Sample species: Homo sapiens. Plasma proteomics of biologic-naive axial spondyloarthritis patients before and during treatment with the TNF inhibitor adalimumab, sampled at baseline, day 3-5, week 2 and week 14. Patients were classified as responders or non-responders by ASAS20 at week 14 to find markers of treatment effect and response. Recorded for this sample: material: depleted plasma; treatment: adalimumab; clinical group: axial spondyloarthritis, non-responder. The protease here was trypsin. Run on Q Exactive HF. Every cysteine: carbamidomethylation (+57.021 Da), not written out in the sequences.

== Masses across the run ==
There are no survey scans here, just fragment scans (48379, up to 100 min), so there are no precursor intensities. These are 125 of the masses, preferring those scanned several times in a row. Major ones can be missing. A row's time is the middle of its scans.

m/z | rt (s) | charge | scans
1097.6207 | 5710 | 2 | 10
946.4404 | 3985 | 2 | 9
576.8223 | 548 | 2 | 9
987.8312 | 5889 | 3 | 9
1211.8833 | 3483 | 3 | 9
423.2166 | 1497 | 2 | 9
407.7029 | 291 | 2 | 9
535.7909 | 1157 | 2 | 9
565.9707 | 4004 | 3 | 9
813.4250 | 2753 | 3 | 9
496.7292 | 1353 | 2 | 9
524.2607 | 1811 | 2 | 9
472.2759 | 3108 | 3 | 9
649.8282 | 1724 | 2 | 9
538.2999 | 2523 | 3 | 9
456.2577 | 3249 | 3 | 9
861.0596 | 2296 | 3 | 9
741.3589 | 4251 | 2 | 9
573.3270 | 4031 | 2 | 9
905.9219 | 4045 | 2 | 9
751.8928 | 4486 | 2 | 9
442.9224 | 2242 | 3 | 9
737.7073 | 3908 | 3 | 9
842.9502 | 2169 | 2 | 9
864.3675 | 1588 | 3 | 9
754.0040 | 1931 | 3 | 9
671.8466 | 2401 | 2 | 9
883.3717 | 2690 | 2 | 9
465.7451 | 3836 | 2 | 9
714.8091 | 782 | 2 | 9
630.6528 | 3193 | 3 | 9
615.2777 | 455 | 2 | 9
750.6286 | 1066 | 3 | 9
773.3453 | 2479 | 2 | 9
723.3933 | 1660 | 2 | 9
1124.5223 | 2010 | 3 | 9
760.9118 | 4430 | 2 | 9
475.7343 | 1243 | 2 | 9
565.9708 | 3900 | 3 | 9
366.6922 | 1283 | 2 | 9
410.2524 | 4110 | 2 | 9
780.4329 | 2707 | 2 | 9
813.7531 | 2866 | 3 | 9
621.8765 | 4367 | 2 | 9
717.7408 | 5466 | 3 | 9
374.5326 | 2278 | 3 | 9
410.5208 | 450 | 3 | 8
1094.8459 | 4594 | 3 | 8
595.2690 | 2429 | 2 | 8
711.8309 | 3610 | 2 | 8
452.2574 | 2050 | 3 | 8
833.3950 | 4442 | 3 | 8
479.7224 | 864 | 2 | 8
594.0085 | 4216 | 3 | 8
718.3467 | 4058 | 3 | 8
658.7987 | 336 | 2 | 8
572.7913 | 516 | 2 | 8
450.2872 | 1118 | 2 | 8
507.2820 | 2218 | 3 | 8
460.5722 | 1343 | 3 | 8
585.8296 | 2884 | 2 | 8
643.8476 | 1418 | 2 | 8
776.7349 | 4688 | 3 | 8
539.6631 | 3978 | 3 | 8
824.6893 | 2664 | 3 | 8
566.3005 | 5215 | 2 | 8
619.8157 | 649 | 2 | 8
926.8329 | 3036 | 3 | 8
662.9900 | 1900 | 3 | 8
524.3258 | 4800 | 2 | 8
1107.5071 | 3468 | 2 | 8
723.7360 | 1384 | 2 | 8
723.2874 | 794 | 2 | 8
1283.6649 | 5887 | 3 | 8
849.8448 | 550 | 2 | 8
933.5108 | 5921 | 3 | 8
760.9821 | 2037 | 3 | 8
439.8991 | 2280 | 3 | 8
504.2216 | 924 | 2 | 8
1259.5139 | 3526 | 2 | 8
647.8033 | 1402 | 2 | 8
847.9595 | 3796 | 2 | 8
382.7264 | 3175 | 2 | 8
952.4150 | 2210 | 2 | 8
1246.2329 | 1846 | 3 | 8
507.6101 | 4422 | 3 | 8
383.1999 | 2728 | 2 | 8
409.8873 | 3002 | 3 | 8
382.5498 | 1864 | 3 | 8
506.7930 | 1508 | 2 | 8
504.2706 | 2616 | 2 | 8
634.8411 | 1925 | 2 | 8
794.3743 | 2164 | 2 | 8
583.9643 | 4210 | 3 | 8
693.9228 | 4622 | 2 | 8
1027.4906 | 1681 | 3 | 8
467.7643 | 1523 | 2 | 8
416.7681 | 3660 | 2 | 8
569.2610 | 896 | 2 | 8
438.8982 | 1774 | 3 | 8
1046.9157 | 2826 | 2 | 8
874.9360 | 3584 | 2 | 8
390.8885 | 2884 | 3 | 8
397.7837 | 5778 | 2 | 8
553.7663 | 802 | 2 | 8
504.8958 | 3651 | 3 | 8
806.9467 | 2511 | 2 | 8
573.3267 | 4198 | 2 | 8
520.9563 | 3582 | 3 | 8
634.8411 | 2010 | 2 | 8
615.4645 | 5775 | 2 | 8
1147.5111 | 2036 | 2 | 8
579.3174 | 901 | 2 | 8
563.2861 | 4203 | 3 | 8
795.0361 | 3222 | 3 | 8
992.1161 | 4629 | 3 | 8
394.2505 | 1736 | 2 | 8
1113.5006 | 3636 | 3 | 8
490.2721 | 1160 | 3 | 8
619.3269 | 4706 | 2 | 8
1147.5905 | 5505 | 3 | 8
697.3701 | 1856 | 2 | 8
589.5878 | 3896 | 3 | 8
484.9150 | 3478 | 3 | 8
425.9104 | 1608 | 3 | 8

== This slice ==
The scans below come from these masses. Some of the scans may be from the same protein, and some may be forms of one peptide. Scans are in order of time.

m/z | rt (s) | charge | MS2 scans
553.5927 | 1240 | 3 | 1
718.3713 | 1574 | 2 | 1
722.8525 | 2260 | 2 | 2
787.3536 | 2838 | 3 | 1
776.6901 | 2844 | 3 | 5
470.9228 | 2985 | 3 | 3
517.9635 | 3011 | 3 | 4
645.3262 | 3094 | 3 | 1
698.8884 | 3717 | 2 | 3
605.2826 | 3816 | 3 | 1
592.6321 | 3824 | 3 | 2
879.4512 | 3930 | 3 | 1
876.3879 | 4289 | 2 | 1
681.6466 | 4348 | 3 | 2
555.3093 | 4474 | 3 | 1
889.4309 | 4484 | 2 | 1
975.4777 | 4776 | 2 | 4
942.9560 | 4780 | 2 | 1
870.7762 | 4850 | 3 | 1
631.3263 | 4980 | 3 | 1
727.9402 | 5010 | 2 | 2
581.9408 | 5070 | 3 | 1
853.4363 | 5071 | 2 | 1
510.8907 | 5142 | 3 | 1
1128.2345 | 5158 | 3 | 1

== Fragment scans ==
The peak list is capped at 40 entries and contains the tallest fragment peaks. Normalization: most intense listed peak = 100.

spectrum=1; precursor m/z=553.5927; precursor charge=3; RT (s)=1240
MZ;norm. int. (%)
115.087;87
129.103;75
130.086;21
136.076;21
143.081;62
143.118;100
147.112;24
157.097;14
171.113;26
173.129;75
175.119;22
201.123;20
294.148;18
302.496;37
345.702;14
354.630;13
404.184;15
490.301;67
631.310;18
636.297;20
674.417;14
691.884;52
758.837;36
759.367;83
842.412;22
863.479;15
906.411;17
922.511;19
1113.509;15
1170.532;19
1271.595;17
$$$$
Putative peptide: AASGTTGTYQEW(ox)KDK
How sure: unlikely
From: Apolipoprotein B-100 (APOB, P04114), if the peptide is right
Matched peaks:
  147.112 y1
  1113.509 y8
  1170.532 y9
  1271.595 y10
  636.297 y10^2+
  758.837 y13^2+
  143.081 b2
  129.103 y1-H2O
  130.086 y1-NH3
  115.087 a2
  136.076 Imm-Y

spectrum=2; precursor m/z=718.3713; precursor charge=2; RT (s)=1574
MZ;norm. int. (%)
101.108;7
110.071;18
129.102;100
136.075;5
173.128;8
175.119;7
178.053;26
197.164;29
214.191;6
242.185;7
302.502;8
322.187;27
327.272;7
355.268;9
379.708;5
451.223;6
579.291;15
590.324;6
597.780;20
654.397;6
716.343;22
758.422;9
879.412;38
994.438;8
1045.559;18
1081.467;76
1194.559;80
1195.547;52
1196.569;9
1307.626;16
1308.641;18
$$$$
Putative peptide: KIISDYHQQ(deam)FR
How sure: likely
Other contenders: KIISDYHQ(deam)QFR [unlikely]
These differ only in where the modification sits.
From: Apolipoprotein B-100 (APOB, P04114)
Matched peaks for the leading candidate:
  175.119 y1
  322.187 y2
  451.223 y3
  579.291 y4
  716.343 y5
  879.412 y6
  994.438 y7
  1081.467 y8
  1194.559 y9
  597.780 y9^2+
  1307.626 y10
  242.185 b2
  355.268 b3
  101.108 a1
  214.191 a2
  327.272 a3
  110.071 Imm-H
  136.075 Imm-Y

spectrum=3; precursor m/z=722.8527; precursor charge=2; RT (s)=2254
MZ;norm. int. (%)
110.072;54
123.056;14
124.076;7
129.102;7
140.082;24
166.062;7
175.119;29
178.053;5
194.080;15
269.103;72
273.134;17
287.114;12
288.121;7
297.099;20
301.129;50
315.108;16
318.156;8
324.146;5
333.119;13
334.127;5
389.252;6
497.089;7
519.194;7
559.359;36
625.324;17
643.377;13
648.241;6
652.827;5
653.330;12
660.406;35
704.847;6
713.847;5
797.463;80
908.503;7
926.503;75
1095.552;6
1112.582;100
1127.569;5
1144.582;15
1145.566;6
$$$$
Putative peptide: no peptide assigned

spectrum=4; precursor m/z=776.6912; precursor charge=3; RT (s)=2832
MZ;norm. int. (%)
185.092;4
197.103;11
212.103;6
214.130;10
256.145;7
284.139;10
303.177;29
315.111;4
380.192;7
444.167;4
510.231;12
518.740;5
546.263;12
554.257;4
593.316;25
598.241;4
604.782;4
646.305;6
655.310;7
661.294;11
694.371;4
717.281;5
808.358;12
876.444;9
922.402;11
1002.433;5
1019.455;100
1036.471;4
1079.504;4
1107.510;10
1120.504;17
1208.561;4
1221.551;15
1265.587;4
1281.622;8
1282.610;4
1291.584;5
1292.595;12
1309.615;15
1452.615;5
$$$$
Putative peptide: GRPGPQPWCATTPNFDQDQR
How sure: confident
From: Coagulation factor XII (F12, P00748)
Matched peaks:
  303.177 y2
  546.263 y4
  661.294 y5
  808.358 y6
  922.402 y7
  1019.455 y8
  510.231 y8^2+
  1120.504 y9
  1221.551 y10
  1292.595 y11
  1452.615 y12
  214.130 b2
  593.316 b6
  876.444 b8
  1036.471 b9
  518.740 b9^2+
  1107.510 b10
  554.257 b10^2+
  1208.561 b11
  604.782 b11^2+
  1309.615 b12
  655.310 b12^2+
  1002.433 y8-NH3
  197.103 b2-NH3
  646.305 b12-H2O^2+
  1281.622 a12
  212.103 internal PN
  256.145 internal PW-CO
  284.139 internal PW
  380.192 internal PGPQ
  444.167 internal PWC
  717.281 internal PNFDQD

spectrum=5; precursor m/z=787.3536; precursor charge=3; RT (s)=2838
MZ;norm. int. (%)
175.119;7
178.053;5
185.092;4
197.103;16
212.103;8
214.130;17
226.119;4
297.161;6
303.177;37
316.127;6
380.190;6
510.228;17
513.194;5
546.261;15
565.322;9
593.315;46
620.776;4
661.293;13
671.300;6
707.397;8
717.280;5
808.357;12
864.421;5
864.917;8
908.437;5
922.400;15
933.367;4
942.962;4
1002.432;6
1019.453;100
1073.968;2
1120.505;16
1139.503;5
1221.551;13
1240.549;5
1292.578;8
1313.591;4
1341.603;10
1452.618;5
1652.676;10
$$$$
Relative to scan 4, this peptide measures about 31.99 Da heavier. The peaks in common include that scan's y6, y7, y8, y8^2+, y9, y10, y11 and y12. Moved by the same mass, divided by the ion's charge: scan 4's b8 to 908.437, b10 to 1139.503, b11 to 1240.549, b11^2+ to 620.776, b12 to 1341.603.
Putative peptide: GRPGPQPW(diox)CATTPNFDQDQR
How sure: probable
From: Coagulation factor XII (F12, P00748)
Matched peaks:
  175.119 y1
  303.177 y2
  546.261 y4
  661.293 y5
  808.357 y6
  922.400 y7
  1019.453 y8
  510.228 y8^2+
  1120.505 y9
  1221.551 y10
  1292.578 y11
  1452.618 y12
  1073.968 y18^2+
  214.130 b2
  593.315 b6
  297.161 b6^2+
  908.437 b8
  1139.503 b10
  1240.549 b11
  620.776 b11^2+
  1341.603 b12
  671.300 b12^2+
  1002.432 y8-NH3
  1652.676 y13-H2O
  197.103 b2-NH3
  565.322 a6
  212.103 internal PN
  226.119 internal PQ
  316.127 internal PW(diox)
  380.190 internal PGPQ
  717.280 internal PNFDQD

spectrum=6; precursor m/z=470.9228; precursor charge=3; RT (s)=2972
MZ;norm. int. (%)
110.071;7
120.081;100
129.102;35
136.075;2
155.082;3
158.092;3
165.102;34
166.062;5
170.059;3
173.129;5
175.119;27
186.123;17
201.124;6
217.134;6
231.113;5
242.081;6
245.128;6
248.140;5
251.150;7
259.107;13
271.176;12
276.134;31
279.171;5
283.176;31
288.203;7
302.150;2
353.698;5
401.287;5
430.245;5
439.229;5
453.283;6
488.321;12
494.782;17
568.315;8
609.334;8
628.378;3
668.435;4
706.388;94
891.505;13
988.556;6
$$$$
Putative peptide: FQFPGKPGIYTR
How sure: confident
From: Apolipoprotein B-100 (APOB, P04114)
Matched peaks:
  175.119 y1
  439.229 y3
  609.334 y5
  706.388 y6
  353.698 y6^2+
  891.505 y8
  988.556 y9
  494.782 y9^2+
  568.315 y10^2+
  276.134 b2
  158.092 y1-NH3
  259.107 b2-NH3
  248.140 a2
  155.082 internal PG
  186.123 internal GK
  217.134 internal FP-CO
  245.128 internal FP
  283.176 internal PGK
  302.150 internal FPG
  430.245 internal FPGK
  120.081 Imm-F
  136.075 Imm-Y

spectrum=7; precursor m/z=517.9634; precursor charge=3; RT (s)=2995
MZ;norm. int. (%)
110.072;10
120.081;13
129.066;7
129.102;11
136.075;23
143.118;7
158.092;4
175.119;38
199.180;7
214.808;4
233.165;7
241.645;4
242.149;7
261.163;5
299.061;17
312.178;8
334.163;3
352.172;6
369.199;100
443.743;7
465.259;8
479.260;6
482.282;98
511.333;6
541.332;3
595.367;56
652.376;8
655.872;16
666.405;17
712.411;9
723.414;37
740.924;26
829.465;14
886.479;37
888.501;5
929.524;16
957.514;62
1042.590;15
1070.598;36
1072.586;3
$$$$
Putative peptide: AGLLRPDYALLGHR
How sure: confident
From: N-acetylmuramoyl-L-alanine amidase (PGLYRP2, Q96PD5)
Matched peaks:
  175.119 y1
  312.178 y2
  369.199 y3
  482.282 y4
  241.645 y4^2+
  595.367 y5
  666.405 y6
  829.465 y7
  655.872 y11^2+
  712.411 y12^2+
  740.924 y13^2+
  129.066 b2
  242.149 b3
  511.333 b5
  723.414 b7
  886.479 b8
  443.743 b8^2+
  957.514 b9
  479.260 b9^2+
  1070.598 b10
  158.092 y1-NH3
  352.172 y3-NH3
  465.259 y4-NH3
  929.524 a9
  110.072 Imm-H
  136.075 Imm-Y

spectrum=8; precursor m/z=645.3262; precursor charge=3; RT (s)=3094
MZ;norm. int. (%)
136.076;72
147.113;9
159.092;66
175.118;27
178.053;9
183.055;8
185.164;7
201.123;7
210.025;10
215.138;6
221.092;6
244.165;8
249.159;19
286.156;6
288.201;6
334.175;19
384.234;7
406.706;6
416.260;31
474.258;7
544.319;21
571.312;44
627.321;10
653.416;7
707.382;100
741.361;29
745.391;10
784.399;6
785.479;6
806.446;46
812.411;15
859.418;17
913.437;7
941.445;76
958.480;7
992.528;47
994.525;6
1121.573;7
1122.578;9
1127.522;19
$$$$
Putative peptide: RNLQ(deam)NNAEWVYQGAIR picked at isotope +1
How sure: probable
From: Apolipoprotein B-100 (APOB, P04114)
Matched peaks:
  175.118 y1
  288.201 y2
  416.260 y4
  544.319 y5
  707.382 y6
  806.446 y7
  992.528 y8
  1121.573 y9
  384.234 b3
  627.321 b5
  741.361 b6
  406.706 b7^2+
  941.445 b8
  1127.522 b9
  286.156 internal WV
  136.076 Imm-Y
  159.092 Imm-W
  1122.578 y9 isotope

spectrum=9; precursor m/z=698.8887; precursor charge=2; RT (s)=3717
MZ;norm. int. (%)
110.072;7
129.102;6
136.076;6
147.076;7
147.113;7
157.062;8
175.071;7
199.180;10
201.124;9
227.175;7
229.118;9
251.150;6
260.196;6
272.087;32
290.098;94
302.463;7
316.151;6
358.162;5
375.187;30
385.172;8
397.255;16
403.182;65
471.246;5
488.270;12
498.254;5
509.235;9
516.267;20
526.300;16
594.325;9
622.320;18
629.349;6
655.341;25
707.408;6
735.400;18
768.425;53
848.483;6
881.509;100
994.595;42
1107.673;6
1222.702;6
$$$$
Putative peptide: TKVNWLAHNVSK
How sure: probable
From: Phosphatidylinositol 4,5-bisphosphate 3-kinase catalytic subunit delta isoform (PIK3CD, O00329)
Matched peaks:
  147.113 y1
  655.341 y6
  768.425 y7
  629.349 b5
  129.102 y1-H2O
  110.072 Imm-H

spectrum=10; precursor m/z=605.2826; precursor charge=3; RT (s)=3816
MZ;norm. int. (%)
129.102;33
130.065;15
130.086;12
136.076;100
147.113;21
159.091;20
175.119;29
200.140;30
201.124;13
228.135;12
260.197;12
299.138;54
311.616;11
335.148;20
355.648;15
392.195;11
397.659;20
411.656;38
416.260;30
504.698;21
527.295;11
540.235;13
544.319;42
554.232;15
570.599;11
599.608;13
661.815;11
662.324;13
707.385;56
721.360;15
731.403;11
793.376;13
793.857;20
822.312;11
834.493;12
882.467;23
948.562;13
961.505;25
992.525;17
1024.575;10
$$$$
Putative peptide: NLQNNAEWVYQGAIR plus a calcium ion in place of two protons (+37.947 Da), site not determined
How sure: possible
From: Apolipoprotein B-100 (APOB, P04114), if the peptide is right
Matched peaks:
  175.119 y1
  416.260 y4
  544.319 y5
  707.385 y6
  992.525 y8
  793.857 y13^2+
  228.135 b2
  822.312 b7
  527.295 y5-NH3
  200.140 a2
  599.608 precursor-NH3^3+
  136.076 Imm-Y
  159.091 Imm-W

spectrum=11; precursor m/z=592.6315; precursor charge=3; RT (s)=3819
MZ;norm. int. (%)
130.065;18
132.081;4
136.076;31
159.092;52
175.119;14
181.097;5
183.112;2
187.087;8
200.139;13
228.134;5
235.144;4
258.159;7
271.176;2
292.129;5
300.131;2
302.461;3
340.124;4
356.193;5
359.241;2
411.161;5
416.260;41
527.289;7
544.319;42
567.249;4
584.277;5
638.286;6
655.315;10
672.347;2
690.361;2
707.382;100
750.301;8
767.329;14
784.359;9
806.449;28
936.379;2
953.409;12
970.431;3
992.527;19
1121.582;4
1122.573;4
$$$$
Putative peptide: NLQNNAEWVYQGAIR
How sure: confident
From: Apolipoprotein B-100 (APOB, P04114)
Matched peaks:
  175.119 y1
  359.241 y3
  416.260 y4
  544.319 y5
  707.382 y6
  806.449 y7
  992.527 y8
  1121.582 y9
  228.134 b2
  356.193 b3
  584.277 b5
  655.315 b6
  784.359 b7
  970.431 b8
  271.176 y2-NH3
  527.289 y5-NH3
  690.361 y6-NH3
  567.249 b5-NH3
  638.286 b6-NH3
  767.329 b7-NH3
  953.409 b8-NH3
  200.139 a2
  292.129 internal YQ
  300.131 internal NNA
  136.076 Imm-Y
  159.092 Imm-W

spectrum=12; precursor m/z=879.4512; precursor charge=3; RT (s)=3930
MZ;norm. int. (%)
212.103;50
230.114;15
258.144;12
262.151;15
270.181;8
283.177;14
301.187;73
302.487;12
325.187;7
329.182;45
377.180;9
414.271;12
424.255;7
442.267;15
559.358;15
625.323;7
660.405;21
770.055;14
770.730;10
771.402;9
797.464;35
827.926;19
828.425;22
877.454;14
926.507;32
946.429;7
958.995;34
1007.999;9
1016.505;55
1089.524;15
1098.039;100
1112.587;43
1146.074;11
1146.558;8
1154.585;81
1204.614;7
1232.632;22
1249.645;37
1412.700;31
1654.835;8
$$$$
Putative peptide: ATGVLYDYVNKYHWEHTGLTLR
How sure: confident
From: Apolipoprotein B-100 (APOB, P04114)
Matched peaks:
  559.358 y5
  660.405 y6
  797.464 y7
  926.507 y8
  1112.587 y9
  1249.645 y10
  625.323 y10^2+
  1412.700 y11
  1654.835 y13
  827.926 y13^2+
  877.454 y14^2+
  958.995 y15^2+
  1016.505 y16^2+
  1098.039 y17^2+
  1154.585 y18^2+
  1232.632 y20^2+
  230.114 b3
  329.182 b4
  442.267 b5
  1007.999 y16-NH3^2+
  1089.524 y17-NH3^2+
  1146.074 y18-NH3^2+
  212.103 b3-H2O
  424.255 b5-H2O
  301.187 a4
  414.271 a5
  258.144 internal TGV
  270.181 internal GVL
  377.180 internal YVN
  828.425 y13^2+ isotope

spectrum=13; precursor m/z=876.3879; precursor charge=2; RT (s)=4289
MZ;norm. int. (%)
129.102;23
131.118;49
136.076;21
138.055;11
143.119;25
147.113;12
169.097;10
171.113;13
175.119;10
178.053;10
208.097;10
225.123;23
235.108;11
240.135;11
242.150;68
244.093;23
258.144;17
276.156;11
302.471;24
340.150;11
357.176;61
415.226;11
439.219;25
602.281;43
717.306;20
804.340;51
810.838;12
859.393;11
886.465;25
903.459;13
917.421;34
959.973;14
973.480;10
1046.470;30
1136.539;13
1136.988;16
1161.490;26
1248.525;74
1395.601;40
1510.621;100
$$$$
Putative peptide: LQDFSDQ(deam)LSDYYEK
How sure: confident
From: Apolipoprotein B-100 (APOB, P04114)
Matched peaks:
  147.113 y1
  276.156 y2
  439.219 y3
  602.281 y4
  717.306 y5
  804.340 y6
  917.421 y7
  1046.470 y8
  1161.490 y9
  1248.525 y10
  1395.601 y11
  1510.621 y12
  242.150 b2
  357.176 b3
  129.102 y1-H2O
  258.144 y2-H2O
  810.838 y13-H2O^2+
  225.123 b2-NH3
  340.150 b3-NH3
  235.108 internal FS
  244.093 internal QD
  136.076 Imm-Y

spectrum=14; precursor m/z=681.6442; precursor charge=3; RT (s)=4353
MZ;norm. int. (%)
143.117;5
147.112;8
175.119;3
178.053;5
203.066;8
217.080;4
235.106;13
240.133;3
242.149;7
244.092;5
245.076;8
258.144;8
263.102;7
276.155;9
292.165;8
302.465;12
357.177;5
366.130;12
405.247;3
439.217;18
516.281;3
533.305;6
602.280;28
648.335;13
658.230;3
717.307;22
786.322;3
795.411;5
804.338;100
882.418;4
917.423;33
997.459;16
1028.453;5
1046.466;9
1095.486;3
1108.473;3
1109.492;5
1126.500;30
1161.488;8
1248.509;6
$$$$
Relative to scan 13, the neutral mass is about 291.15 Da heavier. Shared peaks include that scan's y2, y3, y4, y5, y6, y7, y8 and y9. Shifted by that mass: scan 13's b2 to 533.305 (b4 here), b3 to 648.335 (b5 here).
Putative peptide: YKLQDFSDQ(deam)LSDYYEK
How sure: confident
From: Apolipoprotein B-100 (APOB, P04114)
Matched peaks:
  147.112 y1
  276.155 y2
  439.217 y3
  602.280 y4
  717.307 y5
  804.338 y6
  917.423 y7
  1046.466 y8
  1161.488 y9
  292.165 b2
  405.247 b3
  533.305 b4
  648.335 b5
  997.459 b8
  1126.500 b9
  258.144 y2-H2O
  786.322 y6-H2O
  1028.453 y8-H2O
  516.281 b4-NH3
  203.066 internal SD
  217.080 internal DQ(deam)-CO
  235.106 internal FS
  242.149 internal LQ
  244.092 internal QD
  245.076 internal DQ(deam)
  263.102 internal DF
  357.177 internal LQD
  366.130 internal SDY

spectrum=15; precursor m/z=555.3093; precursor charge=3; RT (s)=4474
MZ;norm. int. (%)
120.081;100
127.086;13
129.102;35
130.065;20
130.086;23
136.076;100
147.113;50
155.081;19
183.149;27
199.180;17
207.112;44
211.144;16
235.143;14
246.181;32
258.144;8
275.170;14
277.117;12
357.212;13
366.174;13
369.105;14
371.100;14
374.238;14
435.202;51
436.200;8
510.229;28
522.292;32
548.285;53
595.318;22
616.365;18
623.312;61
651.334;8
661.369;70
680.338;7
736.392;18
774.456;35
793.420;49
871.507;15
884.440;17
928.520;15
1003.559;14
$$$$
Putative peptide: DIHSGLIGPLLICQK
How sure: confident
From: Coagulation factor V (F5, P12259)
Matched peaks:
  147.113 y1
  275.170 y2
  435.202 y3
  548.285 y4
  661.369 y5
  774.456 y6
  871.507 y7
  928.520 y8
  366.174 b3
  510.229 b5
  623.312 b6
  736.392 b7
  793.420 b8
  1003.559 b10
  129.102 y1-H2O
  130.086 y1-NH3
  258.144 y2-NH3
  595.318 a6
  127.086 internal GP-CO
  155.081 internal GP
  183.149 internal PL-CO
  211.144 internal PL

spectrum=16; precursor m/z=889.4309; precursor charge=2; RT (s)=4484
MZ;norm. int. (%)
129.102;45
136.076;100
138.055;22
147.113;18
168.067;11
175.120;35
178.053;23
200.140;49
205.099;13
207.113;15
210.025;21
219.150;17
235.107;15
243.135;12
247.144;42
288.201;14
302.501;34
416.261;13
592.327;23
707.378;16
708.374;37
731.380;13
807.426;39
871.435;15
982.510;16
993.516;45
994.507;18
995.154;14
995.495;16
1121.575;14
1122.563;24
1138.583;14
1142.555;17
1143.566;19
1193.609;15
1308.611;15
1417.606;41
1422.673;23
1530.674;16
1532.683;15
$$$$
Putative peptide: NLQNN(deam)AEWVYQ(deam)GAIR
How sure: probable
Other contenders: NLQN(deam)NAEWVYQ(deam)GAIR [unlikely]
These differ only in where the modification sits.
From: Apolipoprotein B-100 (APOB, P04114)
Matched peaks for the leading candidate:
  175.120 y1
  288.201 y2
  416.261 y4
  708.374 y6
  807.426 y7
  993.516 y8
  1122.563 y9
  1193.609 y10
  1308.611 y11
  1422.673 y12
  1532.683 y13-H2O
  200.140 a2
  136.076 Imm-Y

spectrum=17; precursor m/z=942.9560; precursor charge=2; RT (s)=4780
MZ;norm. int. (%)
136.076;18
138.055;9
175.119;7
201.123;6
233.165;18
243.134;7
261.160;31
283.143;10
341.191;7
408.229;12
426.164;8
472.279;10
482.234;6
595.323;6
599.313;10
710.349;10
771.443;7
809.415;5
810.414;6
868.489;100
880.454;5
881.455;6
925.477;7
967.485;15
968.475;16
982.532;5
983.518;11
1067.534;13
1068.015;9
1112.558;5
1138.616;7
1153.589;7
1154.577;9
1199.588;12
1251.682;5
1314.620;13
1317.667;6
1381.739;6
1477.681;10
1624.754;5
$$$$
Putative peptide: IFFYDSEN(deam)PPASEVLR
How sure: confident
From: Serum paraoxonase/arylesterase 1 (PON1, P27169)
Matched peaks:
  175.119 y1
  771.443 y7
  868.489 y8
  983.518 y9
  1112.558 y10
  1199.588 y11
  1314.620 y12
  1477.681 y13
  1624.754 y14
  261.160 b2
  408.229 b3
  233.165 a2
  426.164 internal FYD
  136.076 Imm-Y

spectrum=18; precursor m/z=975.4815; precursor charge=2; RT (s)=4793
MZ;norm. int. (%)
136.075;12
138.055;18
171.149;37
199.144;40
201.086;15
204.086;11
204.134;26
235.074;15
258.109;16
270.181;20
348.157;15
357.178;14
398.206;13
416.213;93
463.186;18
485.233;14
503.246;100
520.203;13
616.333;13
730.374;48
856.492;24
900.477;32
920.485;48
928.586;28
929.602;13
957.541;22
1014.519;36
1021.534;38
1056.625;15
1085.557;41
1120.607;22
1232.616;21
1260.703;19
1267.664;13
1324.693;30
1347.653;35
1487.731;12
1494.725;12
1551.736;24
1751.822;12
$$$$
Putative peptide: VVAEGFDFANGINISPDGK
How sure: confident
From: Serum paraoxonase/arylesterase 1 (PON1, P27169)
Matched peaks:
  204.134 y2
  416.213 y4
  503.246 y5
  616.333 y6
  730.374 y7
  900.477 y9
  1014.519 y10
  1085.557 y11
  1232.616 y12
  1347.653 y13
  1494.725 y14
  1551.736 y15
  1751.822 y17
  199.144 b2
  270.181 b3
  398.206 y4-H2O
  485.233 y5-H2O
  171.149 a2
  201.086 internal AE
  258.109 internal AEG
  357.178 internal VAEG

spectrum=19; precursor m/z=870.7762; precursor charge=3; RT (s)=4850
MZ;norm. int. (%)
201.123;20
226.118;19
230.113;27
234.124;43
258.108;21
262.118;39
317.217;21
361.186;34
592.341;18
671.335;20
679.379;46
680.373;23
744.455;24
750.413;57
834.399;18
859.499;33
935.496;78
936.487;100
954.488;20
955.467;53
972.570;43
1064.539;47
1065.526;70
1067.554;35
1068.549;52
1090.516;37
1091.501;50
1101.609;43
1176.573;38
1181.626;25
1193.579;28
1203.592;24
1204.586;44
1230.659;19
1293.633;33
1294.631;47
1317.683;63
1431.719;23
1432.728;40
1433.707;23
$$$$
Putative peptide: DKAQ(deam)NLYQELLTQEGQASFQGLK
How sure: possible
Other contenders: DKAQN(deam)LYQELLTQEGQASFQGLK [possible]
These differ only in where the modification sits.
From: Apolipoprotein B-100 (APOB, P04114)
Matched peaks for the leading candidate:
  317.217 y3
  592.341 y5
  679.379 y6
  750.413 y7
  935.496 y9
  1064.539 y10
  1293.633 y12
  671.335 b6
  834.399 b7
  1091.501 b9
  1204.586 b10
  1317.683 b11
  226.118 b2-H2O
  1294.631 y12 isotope

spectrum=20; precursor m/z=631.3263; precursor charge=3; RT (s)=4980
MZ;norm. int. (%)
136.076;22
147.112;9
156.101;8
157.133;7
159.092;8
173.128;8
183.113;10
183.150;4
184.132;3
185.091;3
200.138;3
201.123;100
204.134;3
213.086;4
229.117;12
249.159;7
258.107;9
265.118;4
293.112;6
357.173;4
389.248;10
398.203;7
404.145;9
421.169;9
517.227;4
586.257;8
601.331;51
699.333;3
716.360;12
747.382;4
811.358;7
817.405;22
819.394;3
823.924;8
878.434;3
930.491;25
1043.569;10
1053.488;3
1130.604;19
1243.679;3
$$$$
Putative peptide: N(deam)IQEYLSILTDPDGKGK
How sure: probable
From: Apolipoprotein B-100 (APOB, P04114)
Matched peaks:
  147.112 y1
  204.134 y2
  389.248 y4
  601.331 y6
  716.360 y7
  817.405 y8
  930.491 y9
  1043.569 y10
  1130.604 y11
  1243.679 y12
  229.117 b2
  357.173 b3
  699.333 y7-NH3
  823.924 y15-NH3^2+
  201.123 a2
  185.091 internal DP-CO
  213.086 internal DP
  258.107 internal QE
  265.118 internal EY-CO
  293.112 internal EY
  398.203 internal PDGK
  421.169 internal QEY
  136.076 Imm-Y

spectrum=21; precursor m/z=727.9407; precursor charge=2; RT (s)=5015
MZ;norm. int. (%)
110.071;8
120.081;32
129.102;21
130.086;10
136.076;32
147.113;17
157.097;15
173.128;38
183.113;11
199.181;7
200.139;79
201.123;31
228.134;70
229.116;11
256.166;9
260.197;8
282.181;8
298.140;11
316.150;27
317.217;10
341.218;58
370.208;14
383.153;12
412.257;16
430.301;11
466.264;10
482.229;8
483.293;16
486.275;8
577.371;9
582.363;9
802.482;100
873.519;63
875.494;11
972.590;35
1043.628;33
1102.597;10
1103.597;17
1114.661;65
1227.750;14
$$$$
Putative peptide: NLIAAVAPGAFLGLK
How sure: confident
From: Insulin-like growth factor-binding protein complex acid labile subunit (IGFALS, P35858)
Matched peaks:
  147.113 y1
  260.197 y2
  317.217 y3
  430.301 y4
  577.371 y5
  802.482 y8
  873.519 y9
  972.590 y10
  1043.628 y11
  1114.661 y12
  1227.750 y13
  228.134 b2
  341.218 b3
  412.257 b4
  483.293 b5
  582.363 b6
  129.102 y1-H2O
  130.086 y1-NH3
  466.264 b5-NH3
  200.139 a2
  256.166 internal IAA
  486.275 internal PGAFL
  120.081 Imm-F

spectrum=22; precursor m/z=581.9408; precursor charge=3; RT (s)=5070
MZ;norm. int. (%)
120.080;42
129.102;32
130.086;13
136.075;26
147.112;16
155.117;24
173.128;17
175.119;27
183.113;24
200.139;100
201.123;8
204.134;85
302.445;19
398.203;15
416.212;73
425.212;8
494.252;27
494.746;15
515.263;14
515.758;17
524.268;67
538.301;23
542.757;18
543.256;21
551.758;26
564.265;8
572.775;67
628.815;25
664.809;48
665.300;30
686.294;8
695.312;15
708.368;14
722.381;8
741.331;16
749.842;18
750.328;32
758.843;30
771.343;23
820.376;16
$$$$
Putative peptide: NIQEYLSILTDPDGK + a calcium ion in place of two protons (+37.947 Da) (site open)
How sure: possible
From: Apolipoprotein B-100 (APOB, P04114), if the peptide is right
Matched peaks:
  147.112 y1
  204.134 y2
  416.212 y4
  758.843 y13^2+
  129.102 y1-H2O
  130.086 y1-NH3
  398.203 y4-H2O
  686.294 y12-NH3^2+
  749.842 y13-H2O^2+
  750.328 y13-NH3^2+
  200.139 a2
  136.075 Imm-Y

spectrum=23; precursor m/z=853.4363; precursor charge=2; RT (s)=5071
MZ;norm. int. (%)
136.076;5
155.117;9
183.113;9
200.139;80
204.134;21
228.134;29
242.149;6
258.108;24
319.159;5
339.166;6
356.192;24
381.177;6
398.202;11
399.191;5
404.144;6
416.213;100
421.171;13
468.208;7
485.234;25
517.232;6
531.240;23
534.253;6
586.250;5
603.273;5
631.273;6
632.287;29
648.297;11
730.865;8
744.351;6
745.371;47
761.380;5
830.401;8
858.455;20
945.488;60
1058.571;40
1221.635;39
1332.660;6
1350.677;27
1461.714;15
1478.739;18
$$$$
Putative peptide: NIQEYLSILTDPDGK
How sure: confident
From: Apolipoprotein B-100 (APOB, P04114)
Matched peaks:
  204.134 y2
  319.159 y3
  416.213 y4
  531.240 y5
  632.287 y6
  745.371 y7
  858.455 y8
  945.488 y9
  1058.571 y10
  1221.635 y11
  1350.677 y12
  1478.739 y13
  228.134 b2
  356.192 b3
  485.234 b4
  648.297 b5
  761.380 b6
  398.202 y4-H2O
  399.191 y4-NH3
  1332.660 y12-H2O
  1461.714 y13-NH3
  730.865 y13-H2O^2+
  339.166 b3-NH3
  468.208 b4-NH3
  631.273 b5-NH3
  744.351 b6-NH3
  830.401 b7-H2O
  200.139 a2
  242.149 internal IQ
  258.108 internal QE
  421.171 internal QEY
  534.253 internal IQEY
  136.076 Imm-Y

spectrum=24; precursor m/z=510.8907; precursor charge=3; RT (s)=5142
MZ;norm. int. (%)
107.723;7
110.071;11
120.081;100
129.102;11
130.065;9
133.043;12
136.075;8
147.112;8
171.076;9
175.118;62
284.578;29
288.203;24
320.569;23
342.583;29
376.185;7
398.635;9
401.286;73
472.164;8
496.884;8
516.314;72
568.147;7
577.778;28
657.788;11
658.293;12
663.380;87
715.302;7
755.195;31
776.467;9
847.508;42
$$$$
Putative peptide: TDCPGDALFDLLR, carrying a calcium ion in place of two protons (+37.947 Da) at an undetermined site
How sure: probable
From: N-acetylmuramoyl-L-alanine amidase (PGLYRP2, Q96PD5)
Matched peaks:
  175.118 y1
  288.203 y2
  401.286 y3
  516.314 y4
  663.380 y5
  776.467 y6
  847.508 y7
  577.778 y10^2+
  657.788 y11^2+
  715.302 y12^2+
  755.195 b7
  376.185 internal LFD
  120.081 Imm-F
  133.043 Imm-C(cam)
  658.293 y11^2+ isotope

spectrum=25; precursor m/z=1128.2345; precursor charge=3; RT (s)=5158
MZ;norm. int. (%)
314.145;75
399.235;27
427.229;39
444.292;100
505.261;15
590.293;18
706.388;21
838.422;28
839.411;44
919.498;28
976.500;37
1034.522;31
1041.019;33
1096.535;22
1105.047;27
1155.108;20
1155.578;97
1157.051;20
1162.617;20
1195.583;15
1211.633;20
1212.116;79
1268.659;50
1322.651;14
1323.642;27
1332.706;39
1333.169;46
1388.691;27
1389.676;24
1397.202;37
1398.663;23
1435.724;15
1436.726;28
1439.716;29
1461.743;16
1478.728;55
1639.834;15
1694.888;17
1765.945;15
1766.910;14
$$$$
Putative peptide: AQNLYQELLTQEGQ(deam)ASFQGLKDNVFDGLVR
How sure: likely
Other contenders: AQNLYQELLTQEGQASFQ(deam)GLKDNVFDGLVR [unlikely]
These differ only in where the modification sits.
From: Apolipoprotein B-100 (APOB, P04114)
Matched peaks for the leading candidate:
  444.292 y4
  706.388 y6
  919.498 y8
  1034.522 y9
  1162.617 y10
  1332.706 y12
  1694.888 y15
  1765.945 y16
  976.500 y18^2+
  1041.019 y19^2+
  1105.047 y20^2+
  1155.578 y21^2+
  1212.116 y22^2+
  1268.659 y23^2+
  1333.169 y24^2+
  1397.202 y25^2+
  1478.728 y26^2+
  314.145 b3
  427.229 b4
  590.293 b5
  1096.535 y20-NH3^2+
  1388.691 y25-NH3^2+
  399.235 a4

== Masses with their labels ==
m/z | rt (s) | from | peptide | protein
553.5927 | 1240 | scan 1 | AASGTTGTYQEW(ox)KDK (only a guess) | APOB, if the peptide is right
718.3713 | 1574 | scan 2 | KIISDYHQQ(deam)FR (site uncertain) | APOB
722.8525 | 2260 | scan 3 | unknown | -
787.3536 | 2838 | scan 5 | GRPGPQPW(diox)CATTPNFDQDQR | F12
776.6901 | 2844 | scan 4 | GRPGPQPWCATTPNFDQDQR | F12
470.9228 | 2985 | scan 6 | FQFPGKPGIYTR | APOB
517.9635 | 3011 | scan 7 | AGLLRPDYALLGHR | PGLYRP2
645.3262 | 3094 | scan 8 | RNLQ(deam)NNAEWVYQGAIR picked at isotope +1 | APOB
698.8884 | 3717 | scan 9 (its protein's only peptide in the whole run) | TKVNWLAHNVSK | PIK3CD (rests on one peptide)
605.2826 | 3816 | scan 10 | NLQNNAEWVYQGAIR plus a calcium ion in place of two protons (+37.947 Da), site not determined (only a guess) | APOB, if the peptide is right
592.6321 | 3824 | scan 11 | NLQNNAEWVYQGAIR | APOB
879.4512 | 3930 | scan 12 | ATGVLYDYVNKYHWEHTGLTLR | APOB
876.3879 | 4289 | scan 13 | LQDFSDQ(deam)LSDYYEK | APOB
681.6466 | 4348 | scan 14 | YKLQDFSDQ(deam)LSDYYEK | APOB
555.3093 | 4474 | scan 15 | DIHSGLIGPLLICQK | F5
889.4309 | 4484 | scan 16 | NLQNN(deam)AEWVYQ(deam)GAIR (site uncertain) | APOB
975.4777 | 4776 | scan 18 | VVAEGFDFANGINISPDGK | PON1
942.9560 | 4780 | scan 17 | IFFYDSEN(deam)PPASEVLR | PON1
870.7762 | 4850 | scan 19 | DKAQ(deam)NLYQELLTQEGQASFQGLK (site uncertain) | APOB
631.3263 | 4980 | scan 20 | N(deam)IQEYLSILTDPDGKGK | APOB
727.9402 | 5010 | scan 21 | NLIAAVAPGAFLGLK | IGFALS
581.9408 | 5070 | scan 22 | NIQEYLSILTDPDGK + a calcium ion in place of two protons (+37.947 Da) (site open) (only a guess) | APOB, if the peptide is right
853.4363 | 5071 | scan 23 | NIQEYLSILTDPDGK | APOB
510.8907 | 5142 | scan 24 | TDCPGDALFDLLR and a calcium ion in place of two protons (+37.947 Da), position not fixed by the fragments | PGLYRP2
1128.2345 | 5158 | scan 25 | AQNLYQELLTQEGQ(deam)ASFQGLKDNVFDGLVR (site uncertain) | APOB

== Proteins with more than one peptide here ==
- Scans 2, 6, 8, 11, 12, 13, 14, 16, 19, 20, 23 and 25: 11 peptides of Apolipoprotein B-100 (APOB, P04114). These scans cover residues 4077-4098, 4106-4121, 4146-4177, 4202-4213, 4447-4463 and 4486-4512 of its 4563 residues. Scans 1, 10 and 22 may belong here too.
- Scans 7 and 24: 2 peptides of N-acetylmuramoyl-L-alanine amidase (PGLYRP2, Q96PD5). These scans cover residues 510-523 and 528-540 of its 576 residues.
- Scans 17 and 18: 2 peptides of Serum paraoxonase/arylesterase 1 (PON1, P27169). These scans cover residues 215-233 and 291-306 of its 355 residues.